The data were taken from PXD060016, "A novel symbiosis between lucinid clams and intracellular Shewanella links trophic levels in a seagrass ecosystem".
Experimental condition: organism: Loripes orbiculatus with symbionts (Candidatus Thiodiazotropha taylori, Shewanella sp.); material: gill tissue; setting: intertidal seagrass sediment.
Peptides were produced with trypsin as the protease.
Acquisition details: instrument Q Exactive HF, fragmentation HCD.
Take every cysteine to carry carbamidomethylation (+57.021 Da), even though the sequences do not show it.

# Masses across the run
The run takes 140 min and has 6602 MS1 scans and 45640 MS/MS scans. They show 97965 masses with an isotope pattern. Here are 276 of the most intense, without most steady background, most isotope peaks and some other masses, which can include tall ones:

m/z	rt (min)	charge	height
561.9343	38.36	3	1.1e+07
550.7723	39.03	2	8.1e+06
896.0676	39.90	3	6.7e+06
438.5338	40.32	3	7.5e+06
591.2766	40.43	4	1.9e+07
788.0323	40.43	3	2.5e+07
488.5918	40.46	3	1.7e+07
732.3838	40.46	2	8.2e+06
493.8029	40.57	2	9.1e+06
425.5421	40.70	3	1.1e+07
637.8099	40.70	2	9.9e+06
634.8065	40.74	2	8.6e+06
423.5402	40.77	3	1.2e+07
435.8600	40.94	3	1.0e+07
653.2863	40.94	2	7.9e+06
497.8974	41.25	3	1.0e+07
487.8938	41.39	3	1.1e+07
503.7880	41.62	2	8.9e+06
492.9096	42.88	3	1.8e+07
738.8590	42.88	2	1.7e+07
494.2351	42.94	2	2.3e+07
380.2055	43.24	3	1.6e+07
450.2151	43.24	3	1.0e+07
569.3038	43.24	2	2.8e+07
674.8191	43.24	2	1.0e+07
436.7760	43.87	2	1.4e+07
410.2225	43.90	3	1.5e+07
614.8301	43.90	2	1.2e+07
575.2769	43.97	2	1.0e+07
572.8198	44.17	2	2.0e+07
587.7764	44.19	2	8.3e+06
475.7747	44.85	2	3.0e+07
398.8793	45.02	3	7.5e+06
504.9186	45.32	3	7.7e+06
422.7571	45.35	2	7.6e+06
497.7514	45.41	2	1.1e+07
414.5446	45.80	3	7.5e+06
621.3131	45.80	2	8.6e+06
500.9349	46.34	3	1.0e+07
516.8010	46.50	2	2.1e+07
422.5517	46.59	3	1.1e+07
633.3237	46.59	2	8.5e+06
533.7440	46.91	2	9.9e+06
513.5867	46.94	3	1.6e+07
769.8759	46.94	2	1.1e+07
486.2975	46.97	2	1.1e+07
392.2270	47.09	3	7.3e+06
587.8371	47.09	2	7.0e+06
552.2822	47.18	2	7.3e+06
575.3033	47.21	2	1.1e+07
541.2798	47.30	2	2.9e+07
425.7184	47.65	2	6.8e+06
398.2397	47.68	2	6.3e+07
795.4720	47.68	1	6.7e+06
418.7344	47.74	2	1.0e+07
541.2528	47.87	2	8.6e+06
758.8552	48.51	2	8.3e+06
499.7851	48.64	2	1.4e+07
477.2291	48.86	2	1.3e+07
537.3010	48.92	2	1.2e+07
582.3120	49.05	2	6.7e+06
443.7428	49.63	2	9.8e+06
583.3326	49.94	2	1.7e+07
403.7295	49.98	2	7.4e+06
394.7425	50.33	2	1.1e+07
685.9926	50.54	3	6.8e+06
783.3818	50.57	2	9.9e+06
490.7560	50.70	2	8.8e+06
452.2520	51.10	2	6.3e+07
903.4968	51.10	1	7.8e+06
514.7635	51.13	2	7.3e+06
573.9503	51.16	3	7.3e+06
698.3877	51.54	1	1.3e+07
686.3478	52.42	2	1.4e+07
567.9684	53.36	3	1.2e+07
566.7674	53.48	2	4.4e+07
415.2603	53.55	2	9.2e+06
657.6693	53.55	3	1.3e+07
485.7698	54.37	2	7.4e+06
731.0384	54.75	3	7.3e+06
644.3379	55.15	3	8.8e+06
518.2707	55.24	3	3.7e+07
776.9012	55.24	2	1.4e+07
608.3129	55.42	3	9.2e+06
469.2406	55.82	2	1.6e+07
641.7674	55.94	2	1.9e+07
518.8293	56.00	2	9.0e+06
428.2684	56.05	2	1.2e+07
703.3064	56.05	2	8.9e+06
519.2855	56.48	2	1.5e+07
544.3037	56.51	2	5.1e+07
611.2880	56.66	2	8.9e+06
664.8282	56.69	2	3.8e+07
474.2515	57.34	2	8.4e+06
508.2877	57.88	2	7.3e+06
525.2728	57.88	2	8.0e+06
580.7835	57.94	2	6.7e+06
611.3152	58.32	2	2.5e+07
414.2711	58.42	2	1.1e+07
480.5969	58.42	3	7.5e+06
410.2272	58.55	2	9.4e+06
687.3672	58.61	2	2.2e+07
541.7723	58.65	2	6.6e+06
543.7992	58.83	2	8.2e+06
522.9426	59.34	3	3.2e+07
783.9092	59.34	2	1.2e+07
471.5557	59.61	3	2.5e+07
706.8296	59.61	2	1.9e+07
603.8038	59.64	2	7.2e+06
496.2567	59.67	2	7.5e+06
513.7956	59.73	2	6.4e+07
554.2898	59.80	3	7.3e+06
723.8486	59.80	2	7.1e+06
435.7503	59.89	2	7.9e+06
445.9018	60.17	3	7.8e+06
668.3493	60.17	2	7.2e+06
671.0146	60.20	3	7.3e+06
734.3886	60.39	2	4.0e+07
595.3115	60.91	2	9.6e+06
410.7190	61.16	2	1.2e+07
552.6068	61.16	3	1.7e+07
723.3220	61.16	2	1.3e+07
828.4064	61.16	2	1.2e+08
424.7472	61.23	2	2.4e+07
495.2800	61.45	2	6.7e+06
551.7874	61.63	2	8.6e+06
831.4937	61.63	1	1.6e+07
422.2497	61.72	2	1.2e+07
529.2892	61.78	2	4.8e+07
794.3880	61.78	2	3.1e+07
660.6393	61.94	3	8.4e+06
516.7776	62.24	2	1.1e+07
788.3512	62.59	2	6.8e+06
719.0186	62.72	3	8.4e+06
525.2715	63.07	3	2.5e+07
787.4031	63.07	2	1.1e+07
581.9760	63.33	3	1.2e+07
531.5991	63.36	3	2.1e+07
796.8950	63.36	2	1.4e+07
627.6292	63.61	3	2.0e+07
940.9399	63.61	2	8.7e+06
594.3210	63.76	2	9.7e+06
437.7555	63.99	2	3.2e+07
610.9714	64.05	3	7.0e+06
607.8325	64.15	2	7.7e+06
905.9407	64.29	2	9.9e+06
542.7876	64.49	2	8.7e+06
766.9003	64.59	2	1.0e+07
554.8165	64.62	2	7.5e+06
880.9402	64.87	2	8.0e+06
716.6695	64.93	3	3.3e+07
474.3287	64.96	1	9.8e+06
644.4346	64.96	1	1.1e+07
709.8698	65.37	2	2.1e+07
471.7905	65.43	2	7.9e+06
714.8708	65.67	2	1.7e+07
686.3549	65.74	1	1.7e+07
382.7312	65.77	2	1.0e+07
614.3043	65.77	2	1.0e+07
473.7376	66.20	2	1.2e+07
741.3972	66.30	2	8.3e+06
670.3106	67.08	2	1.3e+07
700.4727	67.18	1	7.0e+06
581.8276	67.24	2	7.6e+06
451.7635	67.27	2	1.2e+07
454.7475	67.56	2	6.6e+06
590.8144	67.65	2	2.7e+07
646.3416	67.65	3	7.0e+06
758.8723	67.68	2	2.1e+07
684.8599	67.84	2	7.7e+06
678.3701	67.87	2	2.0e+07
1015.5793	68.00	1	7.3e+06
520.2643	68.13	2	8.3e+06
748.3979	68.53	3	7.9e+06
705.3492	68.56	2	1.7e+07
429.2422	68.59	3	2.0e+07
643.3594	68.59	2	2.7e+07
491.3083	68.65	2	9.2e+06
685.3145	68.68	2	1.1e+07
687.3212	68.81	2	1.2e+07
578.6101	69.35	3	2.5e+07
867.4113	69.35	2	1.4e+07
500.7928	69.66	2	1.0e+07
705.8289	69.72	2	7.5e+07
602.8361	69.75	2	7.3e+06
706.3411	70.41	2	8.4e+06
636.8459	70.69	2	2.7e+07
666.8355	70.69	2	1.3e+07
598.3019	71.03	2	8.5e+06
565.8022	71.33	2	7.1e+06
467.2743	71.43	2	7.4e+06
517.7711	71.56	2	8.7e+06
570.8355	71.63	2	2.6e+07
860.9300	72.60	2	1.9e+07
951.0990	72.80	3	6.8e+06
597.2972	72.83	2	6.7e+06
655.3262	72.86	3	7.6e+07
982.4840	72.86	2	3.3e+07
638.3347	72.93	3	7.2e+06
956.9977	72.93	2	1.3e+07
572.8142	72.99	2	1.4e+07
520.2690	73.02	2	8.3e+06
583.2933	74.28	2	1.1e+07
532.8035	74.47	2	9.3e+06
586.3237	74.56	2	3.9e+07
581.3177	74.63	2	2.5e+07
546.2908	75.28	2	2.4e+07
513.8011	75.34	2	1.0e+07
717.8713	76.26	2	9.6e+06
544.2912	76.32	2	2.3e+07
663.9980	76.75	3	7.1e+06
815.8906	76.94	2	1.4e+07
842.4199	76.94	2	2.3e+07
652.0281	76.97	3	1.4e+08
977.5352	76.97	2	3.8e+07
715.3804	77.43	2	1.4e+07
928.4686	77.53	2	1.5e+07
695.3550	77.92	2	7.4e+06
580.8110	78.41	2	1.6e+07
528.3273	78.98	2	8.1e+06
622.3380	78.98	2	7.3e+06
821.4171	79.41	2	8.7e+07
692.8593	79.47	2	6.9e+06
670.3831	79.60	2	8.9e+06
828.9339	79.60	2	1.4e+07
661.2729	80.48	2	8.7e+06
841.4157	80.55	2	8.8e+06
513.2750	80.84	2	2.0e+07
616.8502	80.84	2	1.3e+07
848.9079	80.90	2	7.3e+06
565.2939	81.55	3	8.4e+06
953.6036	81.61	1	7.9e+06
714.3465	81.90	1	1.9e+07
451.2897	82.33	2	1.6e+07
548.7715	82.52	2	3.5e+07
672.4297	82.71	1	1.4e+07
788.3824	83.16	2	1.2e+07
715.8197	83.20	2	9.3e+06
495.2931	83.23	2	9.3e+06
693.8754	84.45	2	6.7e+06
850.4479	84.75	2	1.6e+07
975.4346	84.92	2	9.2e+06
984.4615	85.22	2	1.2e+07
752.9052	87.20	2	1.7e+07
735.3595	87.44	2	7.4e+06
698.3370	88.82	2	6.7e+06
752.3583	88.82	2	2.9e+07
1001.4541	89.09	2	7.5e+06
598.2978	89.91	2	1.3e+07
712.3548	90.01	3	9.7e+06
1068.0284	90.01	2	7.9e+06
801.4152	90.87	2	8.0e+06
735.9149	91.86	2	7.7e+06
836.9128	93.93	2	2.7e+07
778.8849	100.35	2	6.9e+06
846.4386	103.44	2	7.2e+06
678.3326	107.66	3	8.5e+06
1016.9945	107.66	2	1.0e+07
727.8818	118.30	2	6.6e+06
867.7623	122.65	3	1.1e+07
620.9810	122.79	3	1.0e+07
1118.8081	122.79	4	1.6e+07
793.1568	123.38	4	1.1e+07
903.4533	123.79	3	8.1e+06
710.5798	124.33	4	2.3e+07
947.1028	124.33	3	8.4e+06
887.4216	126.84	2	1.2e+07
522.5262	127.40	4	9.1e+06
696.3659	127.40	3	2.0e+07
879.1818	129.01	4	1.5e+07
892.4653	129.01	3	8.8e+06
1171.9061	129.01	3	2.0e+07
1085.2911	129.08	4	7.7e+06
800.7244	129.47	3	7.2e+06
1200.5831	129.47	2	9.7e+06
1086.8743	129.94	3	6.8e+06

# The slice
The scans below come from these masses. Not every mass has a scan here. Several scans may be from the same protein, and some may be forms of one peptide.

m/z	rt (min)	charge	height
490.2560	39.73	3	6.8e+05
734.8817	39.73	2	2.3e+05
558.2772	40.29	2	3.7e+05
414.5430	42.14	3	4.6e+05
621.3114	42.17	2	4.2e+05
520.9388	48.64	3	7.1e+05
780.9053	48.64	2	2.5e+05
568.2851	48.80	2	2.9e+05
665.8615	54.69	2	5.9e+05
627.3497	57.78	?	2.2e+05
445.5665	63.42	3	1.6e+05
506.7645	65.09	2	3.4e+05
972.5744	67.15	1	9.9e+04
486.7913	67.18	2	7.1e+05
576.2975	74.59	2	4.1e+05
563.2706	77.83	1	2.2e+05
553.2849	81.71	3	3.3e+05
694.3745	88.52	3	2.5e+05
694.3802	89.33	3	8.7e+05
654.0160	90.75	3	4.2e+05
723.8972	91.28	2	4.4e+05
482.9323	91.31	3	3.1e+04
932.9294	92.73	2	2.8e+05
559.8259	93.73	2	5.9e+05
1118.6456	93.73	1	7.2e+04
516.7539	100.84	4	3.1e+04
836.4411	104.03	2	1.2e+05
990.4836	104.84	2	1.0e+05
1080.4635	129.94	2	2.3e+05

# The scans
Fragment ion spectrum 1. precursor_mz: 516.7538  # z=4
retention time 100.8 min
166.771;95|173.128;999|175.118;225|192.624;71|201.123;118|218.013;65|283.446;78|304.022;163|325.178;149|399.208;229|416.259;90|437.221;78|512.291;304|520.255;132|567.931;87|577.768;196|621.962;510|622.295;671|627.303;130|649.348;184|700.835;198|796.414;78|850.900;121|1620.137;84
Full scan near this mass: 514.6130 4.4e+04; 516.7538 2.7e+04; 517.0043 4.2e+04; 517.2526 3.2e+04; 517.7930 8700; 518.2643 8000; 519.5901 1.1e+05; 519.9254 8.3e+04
Call: unknown

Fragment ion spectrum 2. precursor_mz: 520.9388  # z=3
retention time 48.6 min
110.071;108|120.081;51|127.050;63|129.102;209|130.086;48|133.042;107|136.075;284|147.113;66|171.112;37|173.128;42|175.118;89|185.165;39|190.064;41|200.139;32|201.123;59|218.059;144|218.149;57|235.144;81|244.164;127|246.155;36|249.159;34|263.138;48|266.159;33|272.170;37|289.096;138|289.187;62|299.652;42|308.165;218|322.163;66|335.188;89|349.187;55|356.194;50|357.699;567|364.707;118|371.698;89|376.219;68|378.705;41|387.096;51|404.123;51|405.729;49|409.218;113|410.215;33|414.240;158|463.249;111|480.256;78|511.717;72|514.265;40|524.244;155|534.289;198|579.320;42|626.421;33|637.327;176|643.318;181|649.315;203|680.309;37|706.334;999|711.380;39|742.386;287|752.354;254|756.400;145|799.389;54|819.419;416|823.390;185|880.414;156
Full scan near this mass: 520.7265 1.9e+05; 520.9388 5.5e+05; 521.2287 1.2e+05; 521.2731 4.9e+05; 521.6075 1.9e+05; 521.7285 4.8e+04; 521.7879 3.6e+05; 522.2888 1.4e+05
Call: HKDVYVLGDASSAAK (confidence 0.99)
Peak identities: 110.071 (imm(H)) | 129.102 (y1-H2O) | 130.086 (y1-NH3) | 136.075 (imm(Y)) | 147.113 (y1) | 171.112 (internal-LG) | 200.139 (y2-H2O) | 201.123 (y2-NH3) | 218.149 (y2) | 235.144 (internal-VY-CO) | 263.138 (internal-VY) | 266.159 (b2) | 289.187 (y3) | 322.163 (b5²⁺) | 371.698 (b6²⁺) | 376.219 (y4) | 410.215 (y9²⁺) | 463.249 (y5) | 480.256 (b4) | 514.265 (b9²⁺) | 534.289 (y6) | 643.318 (b5) | 649.315 (y7) | 706.334 (y8) | 742.386 (b6) | 819.419 (y9)

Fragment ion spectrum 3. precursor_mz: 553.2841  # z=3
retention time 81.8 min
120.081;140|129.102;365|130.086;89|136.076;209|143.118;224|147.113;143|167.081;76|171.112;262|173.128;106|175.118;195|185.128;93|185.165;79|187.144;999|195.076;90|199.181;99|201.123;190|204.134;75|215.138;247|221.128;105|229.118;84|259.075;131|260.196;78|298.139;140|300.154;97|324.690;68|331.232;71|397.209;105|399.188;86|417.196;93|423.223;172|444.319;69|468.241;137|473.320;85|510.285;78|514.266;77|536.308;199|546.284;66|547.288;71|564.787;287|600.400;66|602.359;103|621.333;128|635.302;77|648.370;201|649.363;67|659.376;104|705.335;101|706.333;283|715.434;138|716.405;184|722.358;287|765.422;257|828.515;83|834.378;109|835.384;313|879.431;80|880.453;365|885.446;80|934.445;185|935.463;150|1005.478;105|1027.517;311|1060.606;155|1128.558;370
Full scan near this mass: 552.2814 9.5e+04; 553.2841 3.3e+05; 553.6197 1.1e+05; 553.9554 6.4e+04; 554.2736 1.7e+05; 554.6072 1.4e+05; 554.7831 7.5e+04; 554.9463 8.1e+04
Call: TLDSITFDYEGLKR (confidence 0.99)
Peak identities: 120.081 (imm(F)) | 136.076 (imm(Y)) | 143.118 (internal-GL-CO) | 171.112 (internal-GL) | 173.128 (internal-SI-CO) | 175.118 (y1) | 187.144 (a2) | 201.123 (internal-SI) | 215.138 (b2) | 229.118 (internal-LD) | 300.154 (internal-EGL) | 399.188 (b4-H2O) | 417.196 (b4) | 473.320 (y4) | 514.266 (y8²⁺) | 547.288 (precursor-H2O³⁺) | 564.787 (y9²⁺) | 602.359 (y5) | 621.333 (y10²⁺) | 722.358 (y12²⁺) | 765.422 (y6) | 880.453 (y7) | 1027.517 (y8) | 1128.558 (y9)

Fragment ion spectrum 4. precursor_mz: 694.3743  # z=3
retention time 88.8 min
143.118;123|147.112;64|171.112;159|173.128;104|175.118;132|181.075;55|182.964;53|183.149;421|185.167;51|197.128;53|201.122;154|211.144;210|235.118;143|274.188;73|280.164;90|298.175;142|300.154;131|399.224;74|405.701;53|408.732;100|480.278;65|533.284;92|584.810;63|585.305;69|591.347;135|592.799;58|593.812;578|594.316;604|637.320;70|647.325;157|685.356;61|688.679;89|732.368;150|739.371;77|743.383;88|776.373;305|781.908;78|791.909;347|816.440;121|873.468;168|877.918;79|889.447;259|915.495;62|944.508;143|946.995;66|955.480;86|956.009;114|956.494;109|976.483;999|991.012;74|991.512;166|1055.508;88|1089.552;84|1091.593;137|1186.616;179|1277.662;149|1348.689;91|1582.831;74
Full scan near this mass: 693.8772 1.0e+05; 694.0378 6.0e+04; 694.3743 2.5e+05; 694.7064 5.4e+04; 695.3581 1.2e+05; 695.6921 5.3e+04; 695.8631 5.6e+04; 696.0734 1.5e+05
Call: VAEVVPHAWFAGPQTTTLR with an M+1 precursor (confidence 0.99)
Peak identities: 143.118 (a2) | 171.112 (b2) | 175.118 (y1) | 300.154 (b3) | 399.224 (b4) | 408.732 (y7²⁺) | 480.278 (b5-H2O) | 591.347 (y5) | 594.316 (y16³⁺) | 743.383 (y13²⁺) | 791.909 (y14²⁺) | 873.468 (y8) | 944.508 (y9) | 946.995 (y17-NH3²⁺) | 991.012 (y18²⁺) | 991.512 (y18²⁺ iso1) | 1091.593 (y10) | 1277.662 (y11) | 1348.689 (y12) | 1582.831 (y14)

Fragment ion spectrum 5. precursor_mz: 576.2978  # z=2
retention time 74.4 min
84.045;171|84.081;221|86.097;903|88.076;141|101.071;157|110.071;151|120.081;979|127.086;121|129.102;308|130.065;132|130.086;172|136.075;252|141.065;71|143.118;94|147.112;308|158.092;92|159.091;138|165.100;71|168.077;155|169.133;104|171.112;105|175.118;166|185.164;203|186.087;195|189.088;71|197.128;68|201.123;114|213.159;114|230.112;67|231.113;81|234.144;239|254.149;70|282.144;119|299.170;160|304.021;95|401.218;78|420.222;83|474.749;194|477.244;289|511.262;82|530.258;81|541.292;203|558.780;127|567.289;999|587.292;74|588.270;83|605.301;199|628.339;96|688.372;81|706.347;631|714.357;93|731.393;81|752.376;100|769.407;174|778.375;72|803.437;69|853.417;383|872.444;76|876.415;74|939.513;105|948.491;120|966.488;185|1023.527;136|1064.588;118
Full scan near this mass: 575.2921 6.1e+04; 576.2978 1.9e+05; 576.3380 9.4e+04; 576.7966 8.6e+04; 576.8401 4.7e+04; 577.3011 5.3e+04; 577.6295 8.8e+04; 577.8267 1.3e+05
Call: QGLFTQGWSK (confidence 0.99)
Peak identities: 84.045 (imm(Q-NH3)) | 84.081 (imm(K-NH3)) | 86.097 (imm(L/I)) | 101.071 (a1) | 120.081 (imm(F)) | 129.102 (y1-H2O) | 130.086 (y1-NH3) | 143.118 (internal-GL-CO) | 147.112 (y1) | 158.092 (a2) | 159.091 (imm(W)) | 168.077 (b2-H2O) | 171.112 (internal-GL) | 186.087 (b2) | 230.112 (internal-TQ) | 234.144 (y2) | 282.144 (b3-NH3) | 299.170 (b3) | 420.222 (y3) | 474.749 (y8-H2O²⁺) | 477.244 (y4) | 530.258 (b5-NH3) | 567.289 (precursor-H2O²⁺) | 587.292 (y5-H2O) | 588.270 (y5-NH3) | 605.301 (y5) | 706.347 (y6) | 714.357 (b7-H2O) | 853.417 (y7) | 948.491 (y8-H2O) | 1023.527 (y9)

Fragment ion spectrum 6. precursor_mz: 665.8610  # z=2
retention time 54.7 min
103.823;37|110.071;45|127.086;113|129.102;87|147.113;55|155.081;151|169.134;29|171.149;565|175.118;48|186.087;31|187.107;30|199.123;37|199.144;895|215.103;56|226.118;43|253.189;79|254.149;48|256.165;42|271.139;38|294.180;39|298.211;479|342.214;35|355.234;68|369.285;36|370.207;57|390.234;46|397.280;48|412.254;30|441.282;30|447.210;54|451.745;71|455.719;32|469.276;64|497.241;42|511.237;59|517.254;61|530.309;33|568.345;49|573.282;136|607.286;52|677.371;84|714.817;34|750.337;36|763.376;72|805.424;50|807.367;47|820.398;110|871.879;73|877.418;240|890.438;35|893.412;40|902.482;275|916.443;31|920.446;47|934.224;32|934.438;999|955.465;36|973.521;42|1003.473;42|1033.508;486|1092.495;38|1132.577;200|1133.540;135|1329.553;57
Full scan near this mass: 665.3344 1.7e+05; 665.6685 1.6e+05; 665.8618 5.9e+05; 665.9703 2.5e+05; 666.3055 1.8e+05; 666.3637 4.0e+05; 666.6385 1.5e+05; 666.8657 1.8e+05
Call: VVVVGGGVGGCTAAK (confidence 0.99)
Peak identities: 129.102 (y1-H2O) | 147.113 (y1) | 171.149 (a2) | 199.144 (b2) | 256.165 (internal-VVG) | 271.139 (internal-VGGG) | 298.211 (b3) | 355.234 (internal-VVVG) | 369.285 (a4) | 390.234 (y4) | 397.280 (b4) | 517.254 (y12²⁺) | 568.345 (b7) | 607.286 (y6) | 763.376 (y8) | 820.398 (y9) | 877.418 (y10) | 934.438 (y11) | 1033.508 (y12) | 1132.577 (y13)

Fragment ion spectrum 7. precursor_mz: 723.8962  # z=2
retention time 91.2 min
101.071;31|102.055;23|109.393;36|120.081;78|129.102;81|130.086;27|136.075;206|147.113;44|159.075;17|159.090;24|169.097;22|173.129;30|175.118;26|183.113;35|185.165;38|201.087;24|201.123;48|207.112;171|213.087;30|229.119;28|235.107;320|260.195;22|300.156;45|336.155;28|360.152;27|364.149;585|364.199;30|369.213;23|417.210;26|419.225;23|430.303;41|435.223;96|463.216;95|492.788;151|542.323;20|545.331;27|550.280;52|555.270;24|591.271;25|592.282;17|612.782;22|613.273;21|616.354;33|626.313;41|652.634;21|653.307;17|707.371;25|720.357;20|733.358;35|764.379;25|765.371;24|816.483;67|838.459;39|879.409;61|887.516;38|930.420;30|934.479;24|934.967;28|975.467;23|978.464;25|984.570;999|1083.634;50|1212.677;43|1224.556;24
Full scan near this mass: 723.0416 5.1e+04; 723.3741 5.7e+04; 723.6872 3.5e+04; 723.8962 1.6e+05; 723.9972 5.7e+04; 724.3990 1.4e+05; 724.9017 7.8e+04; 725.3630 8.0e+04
Call: YAEVPASIADAVIK (confidence 0.99)
Peak identities: 102.055 (imm(E)) | 129.102 (y1-H2O) | 130.086 (y1-NH3) | 136.075 (imm(Y)) | 147.113 (y1) | 159.075 (internal-AS) | 169.097 (internal-PA) | 173.129 (internal-SI-CO) | 183.113 (internal-SI-H2O) | 201.087 (internal-AE) | 201.123 (internal-SI) | 207.112 (a2) | 229.119 (internal-EV) | 235.107 (b2) | 260.195 (y2) | 300.156 (internal-AEV) | 336.155 (a3) | 364.149 (b3) | 369.213 (internal-PASI) | 430.303 (y4) | 435.223 (a4) | 463.216 (b4) | 492.788 (y10²⁺) | 542.323 (y11²⁺) | 545.331 (y5) | 816.483 (y8) | 887.516 (y9) | 984.570 (y10) | 1083.634 (y11) | 1212.677 (y12)

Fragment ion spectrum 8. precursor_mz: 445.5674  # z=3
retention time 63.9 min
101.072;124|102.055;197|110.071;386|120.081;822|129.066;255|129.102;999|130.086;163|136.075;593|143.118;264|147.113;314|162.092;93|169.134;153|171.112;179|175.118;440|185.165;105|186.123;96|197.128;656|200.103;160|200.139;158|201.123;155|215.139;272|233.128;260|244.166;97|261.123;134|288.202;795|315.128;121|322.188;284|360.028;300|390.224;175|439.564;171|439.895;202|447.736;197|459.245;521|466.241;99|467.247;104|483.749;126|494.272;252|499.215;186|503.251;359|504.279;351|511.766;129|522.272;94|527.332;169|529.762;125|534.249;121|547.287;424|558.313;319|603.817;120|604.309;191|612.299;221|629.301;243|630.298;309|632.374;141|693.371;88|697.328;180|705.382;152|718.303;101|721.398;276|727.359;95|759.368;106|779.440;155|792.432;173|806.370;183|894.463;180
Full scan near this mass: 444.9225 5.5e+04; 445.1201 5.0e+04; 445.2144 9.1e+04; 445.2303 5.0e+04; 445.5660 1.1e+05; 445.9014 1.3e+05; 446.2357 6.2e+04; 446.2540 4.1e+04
Call: ESGKDLFVHFR (confidence 0.95)
Peak identities: 102.055 (a1) | 110.071 (imm(H)) | 120.081 (imm(F)) | 175.118 (y1) | 322.188 (y2) | 439.564 (precursor-H2O³⁺) | 439.895 (precursor-NH3³⁺) | 459.245 (y3) | 467.247 (y7²⁺) | 499.215 (b5-H2O) | 504.279 (internal-KDLF) | 558.313 (y4) | 612.299 (b6-H2O) | 630.298 (b6) | 705.382 (y5) | 759.368 (b7-H2O)

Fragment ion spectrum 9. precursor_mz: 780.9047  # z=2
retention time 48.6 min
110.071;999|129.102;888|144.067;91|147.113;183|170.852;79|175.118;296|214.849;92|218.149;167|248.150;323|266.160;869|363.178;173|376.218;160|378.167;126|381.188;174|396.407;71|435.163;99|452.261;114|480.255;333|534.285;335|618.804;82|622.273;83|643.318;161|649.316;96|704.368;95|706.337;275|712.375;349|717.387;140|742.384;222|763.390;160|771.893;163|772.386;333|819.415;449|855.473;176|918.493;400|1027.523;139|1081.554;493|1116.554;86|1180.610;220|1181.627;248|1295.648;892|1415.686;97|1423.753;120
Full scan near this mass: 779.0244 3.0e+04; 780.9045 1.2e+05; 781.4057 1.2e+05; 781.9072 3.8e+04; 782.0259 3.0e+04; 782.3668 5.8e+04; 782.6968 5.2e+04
Same neutral mass as scan 2, at another charge and at about the same time. Shared peaks include scan 2's b6, y1, y2, y4, y6, y7, y8 and y9.
Call: HKDVYVLGDASSAAK (confidence 0.99)
Peak identities: 110.071 (imm(H)) | 129.102 (y1-H2O) | 147.113 (y1) | 218.149 (y2) | 248.150 (b2-H2O) | 266.160 (b2) | 363.178 (b3-H2O) | 376.218 (y4) | 378.167 (internal-DVY) | 381.188 (b3) | 452.261 (a4) | 480.255 (b4) | 534.285 (y6) | 643.318 (b5) | 649.316 (y7) | 706.337 (y8) | 712.375 (y14²⁺) | 742.384 (b6) | 771.893 (precursor-H2O²⁺) | 772.386 (precursor-NH3²⁺) | 819.415 (y9) | 855.473 (b7) | 918.493 (y10) | 1027.523 (b9) | 1081.554 (y11) | 1180.610 (y12) | 1295.648 (y13) | 1423.753 (y14)

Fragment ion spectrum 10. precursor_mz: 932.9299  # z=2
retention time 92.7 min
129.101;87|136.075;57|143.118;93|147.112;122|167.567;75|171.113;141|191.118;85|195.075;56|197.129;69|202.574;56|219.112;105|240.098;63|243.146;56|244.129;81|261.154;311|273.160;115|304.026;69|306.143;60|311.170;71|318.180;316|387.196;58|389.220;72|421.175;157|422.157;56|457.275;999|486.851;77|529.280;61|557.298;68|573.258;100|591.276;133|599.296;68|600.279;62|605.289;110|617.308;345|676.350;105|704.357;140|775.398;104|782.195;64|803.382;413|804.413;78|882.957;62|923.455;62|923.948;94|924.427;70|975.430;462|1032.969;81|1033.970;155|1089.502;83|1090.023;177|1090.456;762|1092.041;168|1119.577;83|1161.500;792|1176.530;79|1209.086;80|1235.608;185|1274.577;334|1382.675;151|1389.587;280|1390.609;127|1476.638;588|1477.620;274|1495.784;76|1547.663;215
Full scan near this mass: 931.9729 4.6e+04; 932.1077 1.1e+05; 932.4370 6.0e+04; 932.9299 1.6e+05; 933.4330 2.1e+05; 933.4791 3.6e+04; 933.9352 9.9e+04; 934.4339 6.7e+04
Call: VAFASDLADGDWCPVNK (confidence 0.99)
Peak identities: 129.101 (y1-H2O) | 143.118 (a2) | 147.112 (y1) | 171.113 (b2) | 191.118 (internal-AF-CO) | 197.129 (internal-PV) | 219.112 (internal-AF) | 243.146 (y2-H2O) | 244.129 (y2-NH3) | 261.154 (y2) | 306.143 (internal-FAS) | 311.170 (internal-PVN) | 318.180 (b3) | 389.220 (b4) | 457.275 (y4) | 573.258 (b6-H2O) | 591.276 (b6) | 600.279 (y5-NH3) | 617.308 (y5) | 704.357 (b7) | 775.398 (b8) | 803.382 (y6) | 975.430 (y8) | 1090.456 (y9) | 1161.500 (y10) | 1274.577 (y11) | 1389.587 (y12) | 1476.638 (y13) | 1547.663 (y14)

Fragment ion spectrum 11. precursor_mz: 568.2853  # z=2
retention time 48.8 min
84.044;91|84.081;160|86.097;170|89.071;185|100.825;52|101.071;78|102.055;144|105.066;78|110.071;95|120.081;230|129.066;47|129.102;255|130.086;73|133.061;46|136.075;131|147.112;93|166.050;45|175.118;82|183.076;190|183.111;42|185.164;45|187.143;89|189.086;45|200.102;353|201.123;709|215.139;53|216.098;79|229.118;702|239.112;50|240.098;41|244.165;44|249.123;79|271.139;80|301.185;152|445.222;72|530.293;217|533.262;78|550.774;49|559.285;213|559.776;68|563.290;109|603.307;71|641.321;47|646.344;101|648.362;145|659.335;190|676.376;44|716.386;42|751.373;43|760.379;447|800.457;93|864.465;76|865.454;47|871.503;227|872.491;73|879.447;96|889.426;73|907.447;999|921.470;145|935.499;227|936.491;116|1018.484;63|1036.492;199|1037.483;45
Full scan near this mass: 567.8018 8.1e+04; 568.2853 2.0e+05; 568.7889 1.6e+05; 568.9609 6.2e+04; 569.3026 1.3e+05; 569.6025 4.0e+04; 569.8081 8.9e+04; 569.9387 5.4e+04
Call: VEFTETQGPK (confidence 0.99)
Peak identities: 84.044 (imm(E-H2O)) | 84.081 (imm(K-NH3)) | 101.071 (imm(Q)) | 102.055 (imm(E)) | 120.081 (imm(F)) | 129.102 (y1-H2O) | 130.086 (y1-NH3) | 147.112 (y1) | 201.123 (a2) | 229.118 (b2) | 244.165 (y2) | 249.123 (internal-FT) | 301.185 (y3) | 445.222 (y8-H2O²⁺) | 530.293 (y5) | 559.776 (precursor-NH3²⁺) | 641.321 (y6-H2O) | 659.335 (y6) | 760.379 (y7) | 907.447 (y8) | 1018.484 (y9-H2O) | 1036.492 (y9)

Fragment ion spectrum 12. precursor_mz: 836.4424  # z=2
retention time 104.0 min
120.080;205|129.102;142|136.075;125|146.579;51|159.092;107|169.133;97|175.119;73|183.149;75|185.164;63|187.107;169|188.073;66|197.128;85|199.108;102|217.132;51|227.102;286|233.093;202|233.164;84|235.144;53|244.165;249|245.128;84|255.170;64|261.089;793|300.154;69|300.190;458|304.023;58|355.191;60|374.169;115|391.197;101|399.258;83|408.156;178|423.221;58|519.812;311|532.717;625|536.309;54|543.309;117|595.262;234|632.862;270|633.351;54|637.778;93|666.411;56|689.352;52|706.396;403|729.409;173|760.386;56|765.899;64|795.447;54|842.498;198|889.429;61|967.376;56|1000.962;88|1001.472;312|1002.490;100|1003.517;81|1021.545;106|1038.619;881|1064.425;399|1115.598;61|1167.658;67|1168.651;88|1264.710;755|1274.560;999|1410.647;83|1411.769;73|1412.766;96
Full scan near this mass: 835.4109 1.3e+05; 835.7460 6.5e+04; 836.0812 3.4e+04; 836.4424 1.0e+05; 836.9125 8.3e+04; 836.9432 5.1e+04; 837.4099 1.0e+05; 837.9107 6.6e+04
Call: MEFPEPVISVAVEPK (confidence 0.90)
Peak identities: 120.080 (imm(F)) | 129.102 (y1-H2O) | 169.133 (internal-PV-CO) | 187.107 (internal-SV) | 197.128 (internal-PV) | 199.108 (internal-PE-CO) | 217.132 (internal-FP-CO) | 227.102 (internal-PE) | 233.093 (a2) | 244.165 (y2) | 245.128 (internal-FP) | 261.089 (b2) | 300.154 (internal-AVE) | 300.190 (internal-VIS) | 355.191 (y3-H2O) | 374.169 (internal-EFP) | 399.258 (internal-VISV) | 408.156 (b3) | 423.221 (internal-PEPV) | 519.812 (y10²⁺) | 536.309 (internal-PEPVI) | 543.309 (y5) | 632.862 (y12²⁺) | 706.396 (y13²⁺) | 729.409 (y7) | 842.498 (y8) | 1038.619 (y10) | 1167.658 (y11) | 1264.710 (y12) | 1411.769 (y13) | 1412.766 (y13 iso1)

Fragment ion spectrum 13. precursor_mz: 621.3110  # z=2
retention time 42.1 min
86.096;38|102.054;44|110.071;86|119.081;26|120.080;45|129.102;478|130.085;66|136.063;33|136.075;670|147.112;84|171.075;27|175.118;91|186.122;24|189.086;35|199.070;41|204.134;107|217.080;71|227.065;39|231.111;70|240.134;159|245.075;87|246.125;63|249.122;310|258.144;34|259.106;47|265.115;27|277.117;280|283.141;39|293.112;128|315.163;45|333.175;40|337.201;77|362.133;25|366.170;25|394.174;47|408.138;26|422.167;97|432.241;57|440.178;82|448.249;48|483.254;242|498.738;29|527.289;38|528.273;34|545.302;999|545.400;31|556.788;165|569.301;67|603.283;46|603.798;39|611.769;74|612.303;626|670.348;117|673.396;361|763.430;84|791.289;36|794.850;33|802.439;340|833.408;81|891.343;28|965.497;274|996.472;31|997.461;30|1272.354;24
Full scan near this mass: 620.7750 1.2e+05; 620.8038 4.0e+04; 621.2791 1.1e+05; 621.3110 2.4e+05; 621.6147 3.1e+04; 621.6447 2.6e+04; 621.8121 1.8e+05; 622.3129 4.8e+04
Call: EFYEKPTTAR (confidence 0.99)
Peak identities: 102.054 (a1) | 120.080 (imm(F)) | 136.075 (imm(Y)) | 175.118 (y1) | 240.134 (internal-EK-H2O) | 249.122 (a2) | 258.144 (internal-EK) | 259.106 (b2-H2O) | 265.115 (internal-YE-CO) | 277.117 (b2) | 293.112 (internal-YE) | 337.201 (y6²⁺) | 422.167 (b3-H2O) | 440.178 (b3) | 448.249 (y4) | 483.254 (y8²⁺) | 498.738 (b8²⁺) | 527.289 (y5-H2O) | 528.273 (y5-NH3) | 545.302 (y5) | 556.788 (y9²⁺) | 612.303 (precursor-H2O²⁺) | 673.396 (y6) | 802.439 (y7) | 965.497 (y8) | 996.472 (b8)

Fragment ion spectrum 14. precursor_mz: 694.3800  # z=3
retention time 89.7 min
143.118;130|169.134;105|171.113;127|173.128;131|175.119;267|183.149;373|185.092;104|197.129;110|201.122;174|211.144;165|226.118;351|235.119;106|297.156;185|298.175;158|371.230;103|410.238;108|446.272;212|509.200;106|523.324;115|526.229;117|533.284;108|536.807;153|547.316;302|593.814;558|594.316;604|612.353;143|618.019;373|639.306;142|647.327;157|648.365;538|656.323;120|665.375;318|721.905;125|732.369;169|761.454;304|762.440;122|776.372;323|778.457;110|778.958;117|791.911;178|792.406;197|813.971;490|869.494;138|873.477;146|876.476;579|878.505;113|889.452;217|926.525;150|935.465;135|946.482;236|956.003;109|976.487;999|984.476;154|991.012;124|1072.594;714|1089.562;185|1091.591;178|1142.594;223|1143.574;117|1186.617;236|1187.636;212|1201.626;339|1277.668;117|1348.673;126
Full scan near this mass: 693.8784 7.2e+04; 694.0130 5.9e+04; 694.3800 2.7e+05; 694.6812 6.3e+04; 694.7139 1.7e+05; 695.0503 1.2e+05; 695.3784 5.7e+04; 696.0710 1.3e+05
Call: VAEVVPHAWFAGPQTTTLR with an M+1 precursor (confidence 0.55)
Peak identities: 143.118 (a2) | 171.113 (b2) | 175.119 (y1) | 791.911 (y14²⁺) | 792.406 (y14²⁺ iso1) | 873.477 (y8) | 946.482 (y17-H2O²⁺) | 991.012 (y18²⁺) | 1091.591 (y10) | 1277.668 (y11)

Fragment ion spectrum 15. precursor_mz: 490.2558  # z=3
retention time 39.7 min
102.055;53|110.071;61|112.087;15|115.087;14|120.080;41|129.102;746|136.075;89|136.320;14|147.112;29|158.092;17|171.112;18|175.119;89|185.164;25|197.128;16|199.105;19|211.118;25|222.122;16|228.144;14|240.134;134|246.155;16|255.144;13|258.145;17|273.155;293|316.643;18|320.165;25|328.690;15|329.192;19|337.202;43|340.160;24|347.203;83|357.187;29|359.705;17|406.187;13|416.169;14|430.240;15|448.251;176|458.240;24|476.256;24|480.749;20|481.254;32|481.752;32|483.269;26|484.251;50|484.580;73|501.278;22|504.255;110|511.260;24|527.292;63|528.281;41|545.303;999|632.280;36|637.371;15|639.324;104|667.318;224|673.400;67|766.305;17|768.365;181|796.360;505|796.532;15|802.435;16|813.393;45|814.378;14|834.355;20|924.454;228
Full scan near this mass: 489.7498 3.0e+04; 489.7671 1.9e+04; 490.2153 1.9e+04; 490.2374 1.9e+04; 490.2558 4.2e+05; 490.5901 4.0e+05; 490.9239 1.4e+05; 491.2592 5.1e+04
Compared with scan 13, the neutral mass is about 227.14 Da heavier. The peaks in common include scan 13's y1, y4, y5, y6, y6²⁺ and y7. Moved by the same mass: scan 13's b2 to 504.255 (b4 here), b3 to 667.318 (b5 here).
Call: AREFYEKPTTAR (confidence 0.99)
Peak identities: 102.055 (imm(E)) | 112.087 (imm(R-NH3)) | 120.080 (imm(F)) | 136.075 (imm(Y)) | 158.092 (y1-NH3) | 171.112 (internal-PT-CO) | 175.119 (y1) | 199.105 (internal-PT) | 211.118 (b2-NH3) | 228.144 (b2) | 240.134 (internal-EK-H2O) | 246.155 (y2) | 258.145 (internal-EK) | 273.155 (y5²⁺) | 328.690 (y6-NH3²⁺) | 329.192 (a3) | 337.202 (y6²⁺) | 340.160 (b3-NH3) | 347.203 (y3) | 357.187 (b3) | 430.240 (y4-H2O) | 448.251 (y4) | 484.251 (precursor-H2O³⁺) | 484.580 (precursor-NH3³⁺) | 504.255 (b4) | 511.260 (b8²⁺) | 527.292 (y5-H2O) | 528.281 (y5-NH3) | 545.303 (y5) | 639.324 (a5) | 667.318 (b5) | 673.400 (y6) | 768.365 (a6) | 796.360 (b6) | 802.435 (y7) | 924.454 (b7)

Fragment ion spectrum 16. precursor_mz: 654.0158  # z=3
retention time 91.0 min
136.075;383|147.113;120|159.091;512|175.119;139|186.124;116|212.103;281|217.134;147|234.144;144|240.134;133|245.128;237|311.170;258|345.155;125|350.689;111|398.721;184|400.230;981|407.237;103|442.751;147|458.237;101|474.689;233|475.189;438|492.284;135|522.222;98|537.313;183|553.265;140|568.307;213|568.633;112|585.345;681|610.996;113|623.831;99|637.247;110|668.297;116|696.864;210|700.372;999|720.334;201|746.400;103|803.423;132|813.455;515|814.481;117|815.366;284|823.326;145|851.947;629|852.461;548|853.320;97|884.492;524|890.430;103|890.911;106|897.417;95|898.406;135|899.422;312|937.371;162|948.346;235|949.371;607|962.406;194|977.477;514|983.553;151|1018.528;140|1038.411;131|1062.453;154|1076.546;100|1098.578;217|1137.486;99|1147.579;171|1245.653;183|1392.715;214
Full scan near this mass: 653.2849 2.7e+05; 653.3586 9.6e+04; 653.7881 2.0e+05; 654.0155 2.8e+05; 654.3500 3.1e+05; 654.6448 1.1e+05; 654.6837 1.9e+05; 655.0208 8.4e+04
Call: not identified

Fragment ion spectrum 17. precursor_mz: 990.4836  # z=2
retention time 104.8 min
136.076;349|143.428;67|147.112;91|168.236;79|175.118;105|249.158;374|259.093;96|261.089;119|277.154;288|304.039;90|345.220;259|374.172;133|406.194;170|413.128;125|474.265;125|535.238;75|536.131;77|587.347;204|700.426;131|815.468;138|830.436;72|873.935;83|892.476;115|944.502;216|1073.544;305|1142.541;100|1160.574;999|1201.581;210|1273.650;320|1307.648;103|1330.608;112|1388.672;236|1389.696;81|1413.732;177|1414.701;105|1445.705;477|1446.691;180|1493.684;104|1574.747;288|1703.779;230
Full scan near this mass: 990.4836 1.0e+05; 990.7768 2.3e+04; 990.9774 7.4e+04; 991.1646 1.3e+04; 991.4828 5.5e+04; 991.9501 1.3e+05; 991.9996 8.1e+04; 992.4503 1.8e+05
Call: YLEEGDLSEEDILEGLR (confidence 0.90)
Peak identities: 136.076 (imm(Y)) | 175.118 (y1) | 249.158 (a2) | 259.093 (internal-EE) | 277.154 (b2) | 345.220 (y3) | 406.194 (b3) | 474.265 (y4) | 535.238 (b4) | 587.347 (y5) | 700.426 (y6) | 815.468 (y7) | 944.502 (y8) | 1073.544 (y9) | 1160.574 (y10) | 1273.650 (y11) | 1388.672 (y12) | 1445.705 (y13) | 1574.747 (y14) | 1703.779 (y15)

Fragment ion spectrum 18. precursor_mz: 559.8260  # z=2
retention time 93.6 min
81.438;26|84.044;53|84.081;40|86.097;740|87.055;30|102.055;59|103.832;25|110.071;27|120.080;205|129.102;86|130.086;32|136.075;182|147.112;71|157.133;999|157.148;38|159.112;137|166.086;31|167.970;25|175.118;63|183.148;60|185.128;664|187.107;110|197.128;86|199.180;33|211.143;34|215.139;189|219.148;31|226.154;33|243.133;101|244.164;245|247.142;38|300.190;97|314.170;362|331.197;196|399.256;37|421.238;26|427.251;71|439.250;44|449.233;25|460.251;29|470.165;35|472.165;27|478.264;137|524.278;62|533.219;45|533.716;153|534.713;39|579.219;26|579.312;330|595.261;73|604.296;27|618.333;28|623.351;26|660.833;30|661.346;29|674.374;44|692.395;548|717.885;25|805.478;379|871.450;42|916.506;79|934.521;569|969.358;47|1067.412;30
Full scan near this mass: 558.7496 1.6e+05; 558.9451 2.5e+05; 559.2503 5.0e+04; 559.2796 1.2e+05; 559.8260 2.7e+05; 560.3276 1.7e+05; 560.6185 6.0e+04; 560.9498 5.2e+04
Call: ALEILTFSPK (confidence 0.99)
Peak identities: 84.044 (imm(E-H2O)) | 84.081 (imm(K-NH3)) | 86.097 (imm(L/I)) | 102.055 (imm(E)) | 120.080 (imm(F)) | 129.102 (y1-H2O) | 130.086 (y1-NH3) | 147.112 (y1) | 157.133 (a2) | 185.128 (b2) | 197.128 (internal-LT-H2O) | 215.139 (internal-LT) | 226.154 (y2-H2O) | 243.133 (internal-LE) | 244.164 (y2) | 314.170 (b3) | 331.197 (y3) | 399.256 (a4) | 427.251 (b4) | 460.251 (y4-H2O) | 478.264 (y4) | 579.312 (y5) | 692.395 (y6) | 805.478 (y7) | 916.506 (y8-H2O) | 934.521 (y8)

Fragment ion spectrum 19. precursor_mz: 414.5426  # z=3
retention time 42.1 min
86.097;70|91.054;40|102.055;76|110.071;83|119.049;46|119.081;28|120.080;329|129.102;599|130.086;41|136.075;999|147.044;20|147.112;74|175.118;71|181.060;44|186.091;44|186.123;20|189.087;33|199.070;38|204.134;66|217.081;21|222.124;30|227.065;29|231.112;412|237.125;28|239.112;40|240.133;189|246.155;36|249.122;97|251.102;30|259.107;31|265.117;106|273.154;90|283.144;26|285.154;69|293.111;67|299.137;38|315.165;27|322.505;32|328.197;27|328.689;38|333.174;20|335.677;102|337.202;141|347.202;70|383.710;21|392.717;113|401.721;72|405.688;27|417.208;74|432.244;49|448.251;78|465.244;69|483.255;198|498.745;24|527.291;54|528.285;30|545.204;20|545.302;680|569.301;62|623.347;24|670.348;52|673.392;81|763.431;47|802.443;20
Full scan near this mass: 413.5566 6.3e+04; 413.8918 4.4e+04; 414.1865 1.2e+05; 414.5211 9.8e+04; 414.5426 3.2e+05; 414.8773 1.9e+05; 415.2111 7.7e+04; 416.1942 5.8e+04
Same neutral mass as scan 13, in a different charge state and at about the same time. Recurring here: that scan's y1, y4, y5, y6, y6²⁺, y7 and y8²⁺.
Call: EFYEKPTTAR (confidence 0.99)
Peak identities: 102.055 (a1) | 120.080 (imm(F)) | 136.075 (imm(Y)) | 175.118 (y1) | 246.155 (y2) | 249.122 (a2) | 259.107 (b2-H2O) | 265.117 (internal-YE-CO) | 273.154 (y5²⁺) | 293.111 (internal-YE) | 322.505 (y8³⁺) | 328.197 (y6-H2O²⁺) | 328.689 (y6-NH3²⁺) | 337.202 (y6²⁺) | 347.202 (y3) | 392.717 (y7-H2O²⁺) | 401.721 (y7²⁺) | 448.251 (y4) | 483.255 (y8²⁺) | 527.291 (y5-H2O) | 545.302 (y5) | 673.392 (y6) | 802.443 (y7)

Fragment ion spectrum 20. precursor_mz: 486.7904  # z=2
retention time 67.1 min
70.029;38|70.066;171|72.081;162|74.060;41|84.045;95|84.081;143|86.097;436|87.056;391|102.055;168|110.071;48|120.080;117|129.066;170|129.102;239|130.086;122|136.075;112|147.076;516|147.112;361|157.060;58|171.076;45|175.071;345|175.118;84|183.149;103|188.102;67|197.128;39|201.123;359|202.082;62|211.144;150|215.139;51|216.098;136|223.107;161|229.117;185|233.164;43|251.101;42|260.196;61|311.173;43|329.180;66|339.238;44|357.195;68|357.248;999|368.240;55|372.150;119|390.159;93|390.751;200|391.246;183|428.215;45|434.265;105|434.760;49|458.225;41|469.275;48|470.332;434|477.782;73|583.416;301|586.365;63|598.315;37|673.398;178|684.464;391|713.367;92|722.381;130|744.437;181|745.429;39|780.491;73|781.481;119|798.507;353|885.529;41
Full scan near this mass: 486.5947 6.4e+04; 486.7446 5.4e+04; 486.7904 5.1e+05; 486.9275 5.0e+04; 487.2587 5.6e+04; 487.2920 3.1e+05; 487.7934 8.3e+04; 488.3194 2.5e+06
Call: SSNTILPIK (confidence 0.99)
Peak identities: 70.066 (imm(P)) | 74.060 (imm(T)) | 84.081 (imm(K-NH3)) | 86.097 (imm(L/I)) | 87.056 (imm(N)) | 129.102 (y1-H2O) | 130.086 (y1-NH3) | 147.076 (a2) | 147.112 (y1) | 157.060 (b2-H2O) | 175.071 (b2) | 183.149 (internal-LP-CO) | 188.102 (internal-NT-CO) | 197.128 (internal-TI-H2O) | 202.082 (internal-SN) | 211.144 (internal-LP) | 215.139 (internal-TI) | 216.098 (internal-NT) | 260.196 (y2) | 311.173 (internal-NTI-H2O) | 329.180 (internal-NTI) | 339.238 (y3-H2O) | 357.248 (y3) | 372.150 (b4-H2O) | 390.159 (b4) | 390.751 (y7-H2O²⁺) | 391.246 (y7-NH3²⁺) | 434.265 (y8-H2O²⁺) | 434.760 (y8-NH3²⁺) | 470.332 (y4) | 477.782 (precursor-H2O²⁺) | 583.416 (y5) | 598.315 (b6-H2O) | 684.464 (y6) | 780.491 (y7-H2O) | 781.481 (y7-NH3) | 798.507 (y7) | 885.529 (y8)

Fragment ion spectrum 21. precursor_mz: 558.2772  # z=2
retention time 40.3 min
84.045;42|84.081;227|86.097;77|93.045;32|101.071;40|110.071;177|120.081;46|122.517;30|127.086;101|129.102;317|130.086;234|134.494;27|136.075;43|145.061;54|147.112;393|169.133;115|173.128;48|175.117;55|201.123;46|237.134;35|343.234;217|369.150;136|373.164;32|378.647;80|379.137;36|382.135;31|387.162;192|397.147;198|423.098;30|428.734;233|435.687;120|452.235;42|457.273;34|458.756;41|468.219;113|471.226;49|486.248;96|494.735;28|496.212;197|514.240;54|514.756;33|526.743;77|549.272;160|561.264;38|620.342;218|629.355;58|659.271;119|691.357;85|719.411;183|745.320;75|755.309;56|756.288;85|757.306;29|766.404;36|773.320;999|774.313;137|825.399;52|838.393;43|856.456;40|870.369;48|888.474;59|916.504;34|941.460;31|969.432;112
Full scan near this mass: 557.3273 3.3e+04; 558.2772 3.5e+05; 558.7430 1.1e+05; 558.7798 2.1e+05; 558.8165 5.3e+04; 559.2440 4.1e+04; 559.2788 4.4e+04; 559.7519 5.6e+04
Call: SGDHVYNPVK (confidence 0.99)
Peak identities: 84.081 (imm(K-NH3)) | 110.071 (imm(H)) | 129.102 (y1-H2O) | 130.086 (y1-NH3) | 136.075 (imm(Y)) | 145.061 (b2) | 147.112 (y1) | 237.134 (internal-HV) | 343.234 (y3) | 369.150 (a4) | 378.647 (b7-NH3²⁺) | 379.137 (b4-H2O) | 387.162 (b7²⁺) | 397.147 (b4) | 428.734 (y7²⁺) | 435.687 (b8²⁺) | 457.273 (y4) | 468.219 (a5) | 486.248 (y8²⁺) | 496.212 (b5) | 514.240 (internal-HVYN) | 514.756 (y9²⁺) | 549.272 (precursor-H2O²⁺) | 620.342 (y5) | 659.271 (b6) | 719.411 (y6) | 745.320 (a7) | 755.309 (b7-H2O) | 756.288 (b7-NH3) | 773.320 (b7) | 856.456 (y7) | 870.369 (b8) | 969.432 (b9)

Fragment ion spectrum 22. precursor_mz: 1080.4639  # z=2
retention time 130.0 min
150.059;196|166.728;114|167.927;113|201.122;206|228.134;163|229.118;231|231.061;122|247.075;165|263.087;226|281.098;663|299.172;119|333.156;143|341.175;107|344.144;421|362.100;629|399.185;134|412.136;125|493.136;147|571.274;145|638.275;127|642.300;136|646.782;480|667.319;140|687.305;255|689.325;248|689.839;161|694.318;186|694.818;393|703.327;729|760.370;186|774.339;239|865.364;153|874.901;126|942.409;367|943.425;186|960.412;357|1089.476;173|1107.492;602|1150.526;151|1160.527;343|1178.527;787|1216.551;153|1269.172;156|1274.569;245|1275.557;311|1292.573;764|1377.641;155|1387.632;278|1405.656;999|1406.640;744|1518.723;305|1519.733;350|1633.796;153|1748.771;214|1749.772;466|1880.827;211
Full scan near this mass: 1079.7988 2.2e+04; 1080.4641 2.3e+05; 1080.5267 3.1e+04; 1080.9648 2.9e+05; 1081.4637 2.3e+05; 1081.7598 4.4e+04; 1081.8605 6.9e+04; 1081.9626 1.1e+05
Call: EVSYAHSWFANLIDDMMM (confidence 0.99)
Peak identities: 150.059 (y1) | 201.122 (a2) | 228.134 (internal-NL) | 229.118 (b2) | 231.061 (internal-DD) | 247.075 (internal-DM) | 263.087 (y2-H2O) | 281.098 (y2) | 299.172 (internal-ANL) | 333.156 (internal-FAN) | 344.144 (internal-IDD) | 362.100 (internal-DDM) | 412.136 (y3) | 638.275 (b11-NH3²⁺) | 646.782 (b11²⁺) | 687.305 (b6) | 694.318 (b12-H2O²⁺) | 694.818 (b12-NH3²⁺) | 703.327 (b12²⁺) | 774.339 (b7) | 874.901 (b15²⁺) | 942.409 (b8-H2O) | 960.412 (b8) | 1089.476 (b9-H2O) | 1107.492 (b9) | 1150.526 (a10) | 1160.527 (b10-H2O) | 1178.527 (b10) | 1274.569 (b11-H2O) | 1275.557 (b11-NH3) | 1292.573 (b11) | 1387.632 (b12-H2O) | 1405.656 (b12) | 1518.723 (b13) | 1519.733 (b13 iso1) | 1633.796 (b14) | 1748.771 (b15)

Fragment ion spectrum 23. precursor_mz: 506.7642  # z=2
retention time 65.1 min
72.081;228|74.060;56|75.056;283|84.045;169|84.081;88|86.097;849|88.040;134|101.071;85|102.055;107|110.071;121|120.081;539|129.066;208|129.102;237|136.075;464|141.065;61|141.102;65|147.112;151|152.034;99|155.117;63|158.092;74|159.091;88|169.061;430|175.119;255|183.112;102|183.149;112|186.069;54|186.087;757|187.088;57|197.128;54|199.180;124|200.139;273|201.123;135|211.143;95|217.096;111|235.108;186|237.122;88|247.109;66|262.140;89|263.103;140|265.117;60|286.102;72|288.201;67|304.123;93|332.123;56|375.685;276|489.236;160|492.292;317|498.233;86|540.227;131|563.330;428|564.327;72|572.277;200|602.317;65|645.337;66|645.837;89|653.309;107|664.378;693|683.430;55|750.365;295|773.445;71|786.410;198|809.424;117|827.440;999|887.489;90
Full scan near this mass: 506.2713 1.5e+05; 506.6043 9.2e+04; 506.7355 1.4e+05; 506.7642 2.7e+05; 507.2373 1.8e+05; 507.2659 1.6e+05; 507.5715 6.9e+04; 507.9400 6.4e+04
Call: GQYTAGFLR (confidence 0.95)
Peak identities: 74.060 (imm(T)) | 84.045 (imm(Q-NH3)) | 86.097 (imm(L/I)) | 101.071 (imm(Q)) | 120.081 (imm(F)) | 129.066 (internal-AG) | 136.075 (imm(Y)) | 158.092 (a2) | 169.061 (b2-NH3) | 175.119 (y1) | 186.087 (b2) | 237.122 (internal-YT-CO) | 247.109 (internal-YT-H2O) | 265.117 (internal-YT) | 288.201 (y2) | 332.123 (b3-NH3) | 492.292 (y4) | 563.330 (y5) | 664.378 (y6) | 809.424 (y7-H2O) | 827.440 (y7)

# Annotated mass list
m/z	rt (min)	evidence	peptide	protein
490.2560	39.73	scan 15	AREFYEKPTTAR	rpsU
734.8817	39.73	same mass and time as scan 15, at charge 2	AREFYEKPTTAR	rpsU
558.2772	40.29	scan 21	SGDHVYNPVK	fusA
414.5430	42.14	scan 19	EFYEKPTTAR	rpsU
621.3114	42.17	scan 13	EFYEKPTTAR	rpsU
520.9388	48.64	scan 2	HKDVYVLGDASSAAK	FCSD flavin-binding domain-containing protein (A0A9E4N414)
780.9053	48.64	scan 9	HKDVYVLGDASSAAK	FCSD flavin-binding domain-containing protein (A0A9E4N414)
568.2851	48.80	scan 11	VEFTETQGPK	Cold-shock protein (A0A9E4P4Y0)
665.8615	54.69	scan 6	VVVVGGGVGGCTAAK	FCSD flavin-binding domain-containing protein (A0A9E4N414)
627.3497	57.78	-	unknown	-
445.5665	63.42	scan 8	ESGKDLFVHFR	Cold-shock protein (A0A9E4P4Y0)
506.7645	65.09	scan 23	GQYTAGFLR	-
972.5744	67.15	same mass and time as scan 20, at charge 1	SSNTILPIK	FCSD flavin-binding domain-containing protein (A0A9E4N414)
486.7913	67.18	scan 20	SSNTILPIK	FCSD flavin-binding domain-containing protein (A0A9E4N414)
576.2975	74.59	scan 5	QGLFTQGWSK	FCSD flavin-binding domain-containing protein (A0A9E4N414)
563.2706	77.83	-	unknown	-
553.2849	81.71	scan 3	TLDSITFDYEGLKR	FCSD flavin-binding domain-containing protein (A0A9E4N414)
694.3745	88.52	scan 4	VAEVVPHAWFAGPQTTTLR with an M+1 precursor	FCSD flavin-binding domain-containing protein (A0A9E4N414)
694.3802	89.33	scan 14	VAEVVPHAWFAGPQTTTLR with an M+1 precursor (uncertain)	FCSD flavin-binding domain-containing protein (A0A9E4N414), if the peptide is right
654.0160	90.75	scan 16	unknown	-
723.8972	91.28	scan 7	YAEVPASIADAVIK	fusA
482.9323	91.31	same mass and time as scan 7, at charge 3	YAEVPASIADAVIK	fusA
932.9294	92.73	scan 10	VAFASDLADGDWCPVNK	FCSD flavin-binding domain-containing protein (A0A9E4N414)
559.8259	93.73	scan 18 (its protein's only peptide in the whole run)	ALEILTFSPK	rplV (rests on one peptide)
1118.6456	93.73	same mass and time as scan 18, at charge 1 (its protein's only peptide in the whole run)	ALEILTFSPK	rplV (rests on one peptide)
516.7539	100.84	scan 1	unknown	-
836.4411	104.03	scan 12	MEFPEPVISVAVEPK	fusA
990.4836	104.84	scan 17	YLEEGDLSEEDILEGLR	fusA
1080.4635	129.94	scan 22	EVSYAHSWFANLIDDMMM	FCSD flavin-binding domain-containing protein (A0A9E4N414)

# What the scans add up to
- Scans 2, 3, 4, 5, 6, 9, 10, 20 and 22: 8 peptides of FCSD flavin-binding domain-containing protein (JAZ07_03755, A0A9E4N414, Candidatus Thiodiazotropha). These scans cover residues 33-47, 82-95, 148-166, 225-234, 289-305, 313-327, 385-393 and 411-428 of its 428 residues. Scan 14 may belong here too.
- Scans 7, 12, 17 and 21: 4 peptides of Elongation factor G (fusA, A0A9E4KEP1, Candidatus Thiodiazotropha). These scans cover residues 237-253, 345-354, 409-423 and 683-696 of its 698 residues.
- Scans 8 and 11: 2 peptides of Cold-shock protein (JAZ07_12670, A0A9E4P4Y0, Candidatus Thiodiazotropha). These scans cover residues 24-34 and 50-59 of its 69 residues.
- Scans 13, 15 and 19: 2 peptides of Small ribosomal subunit protein bS21 (rpsU, A0A1S2AQ22, Shewanella algae). These scans cover residues 34-45 of its 71 residues.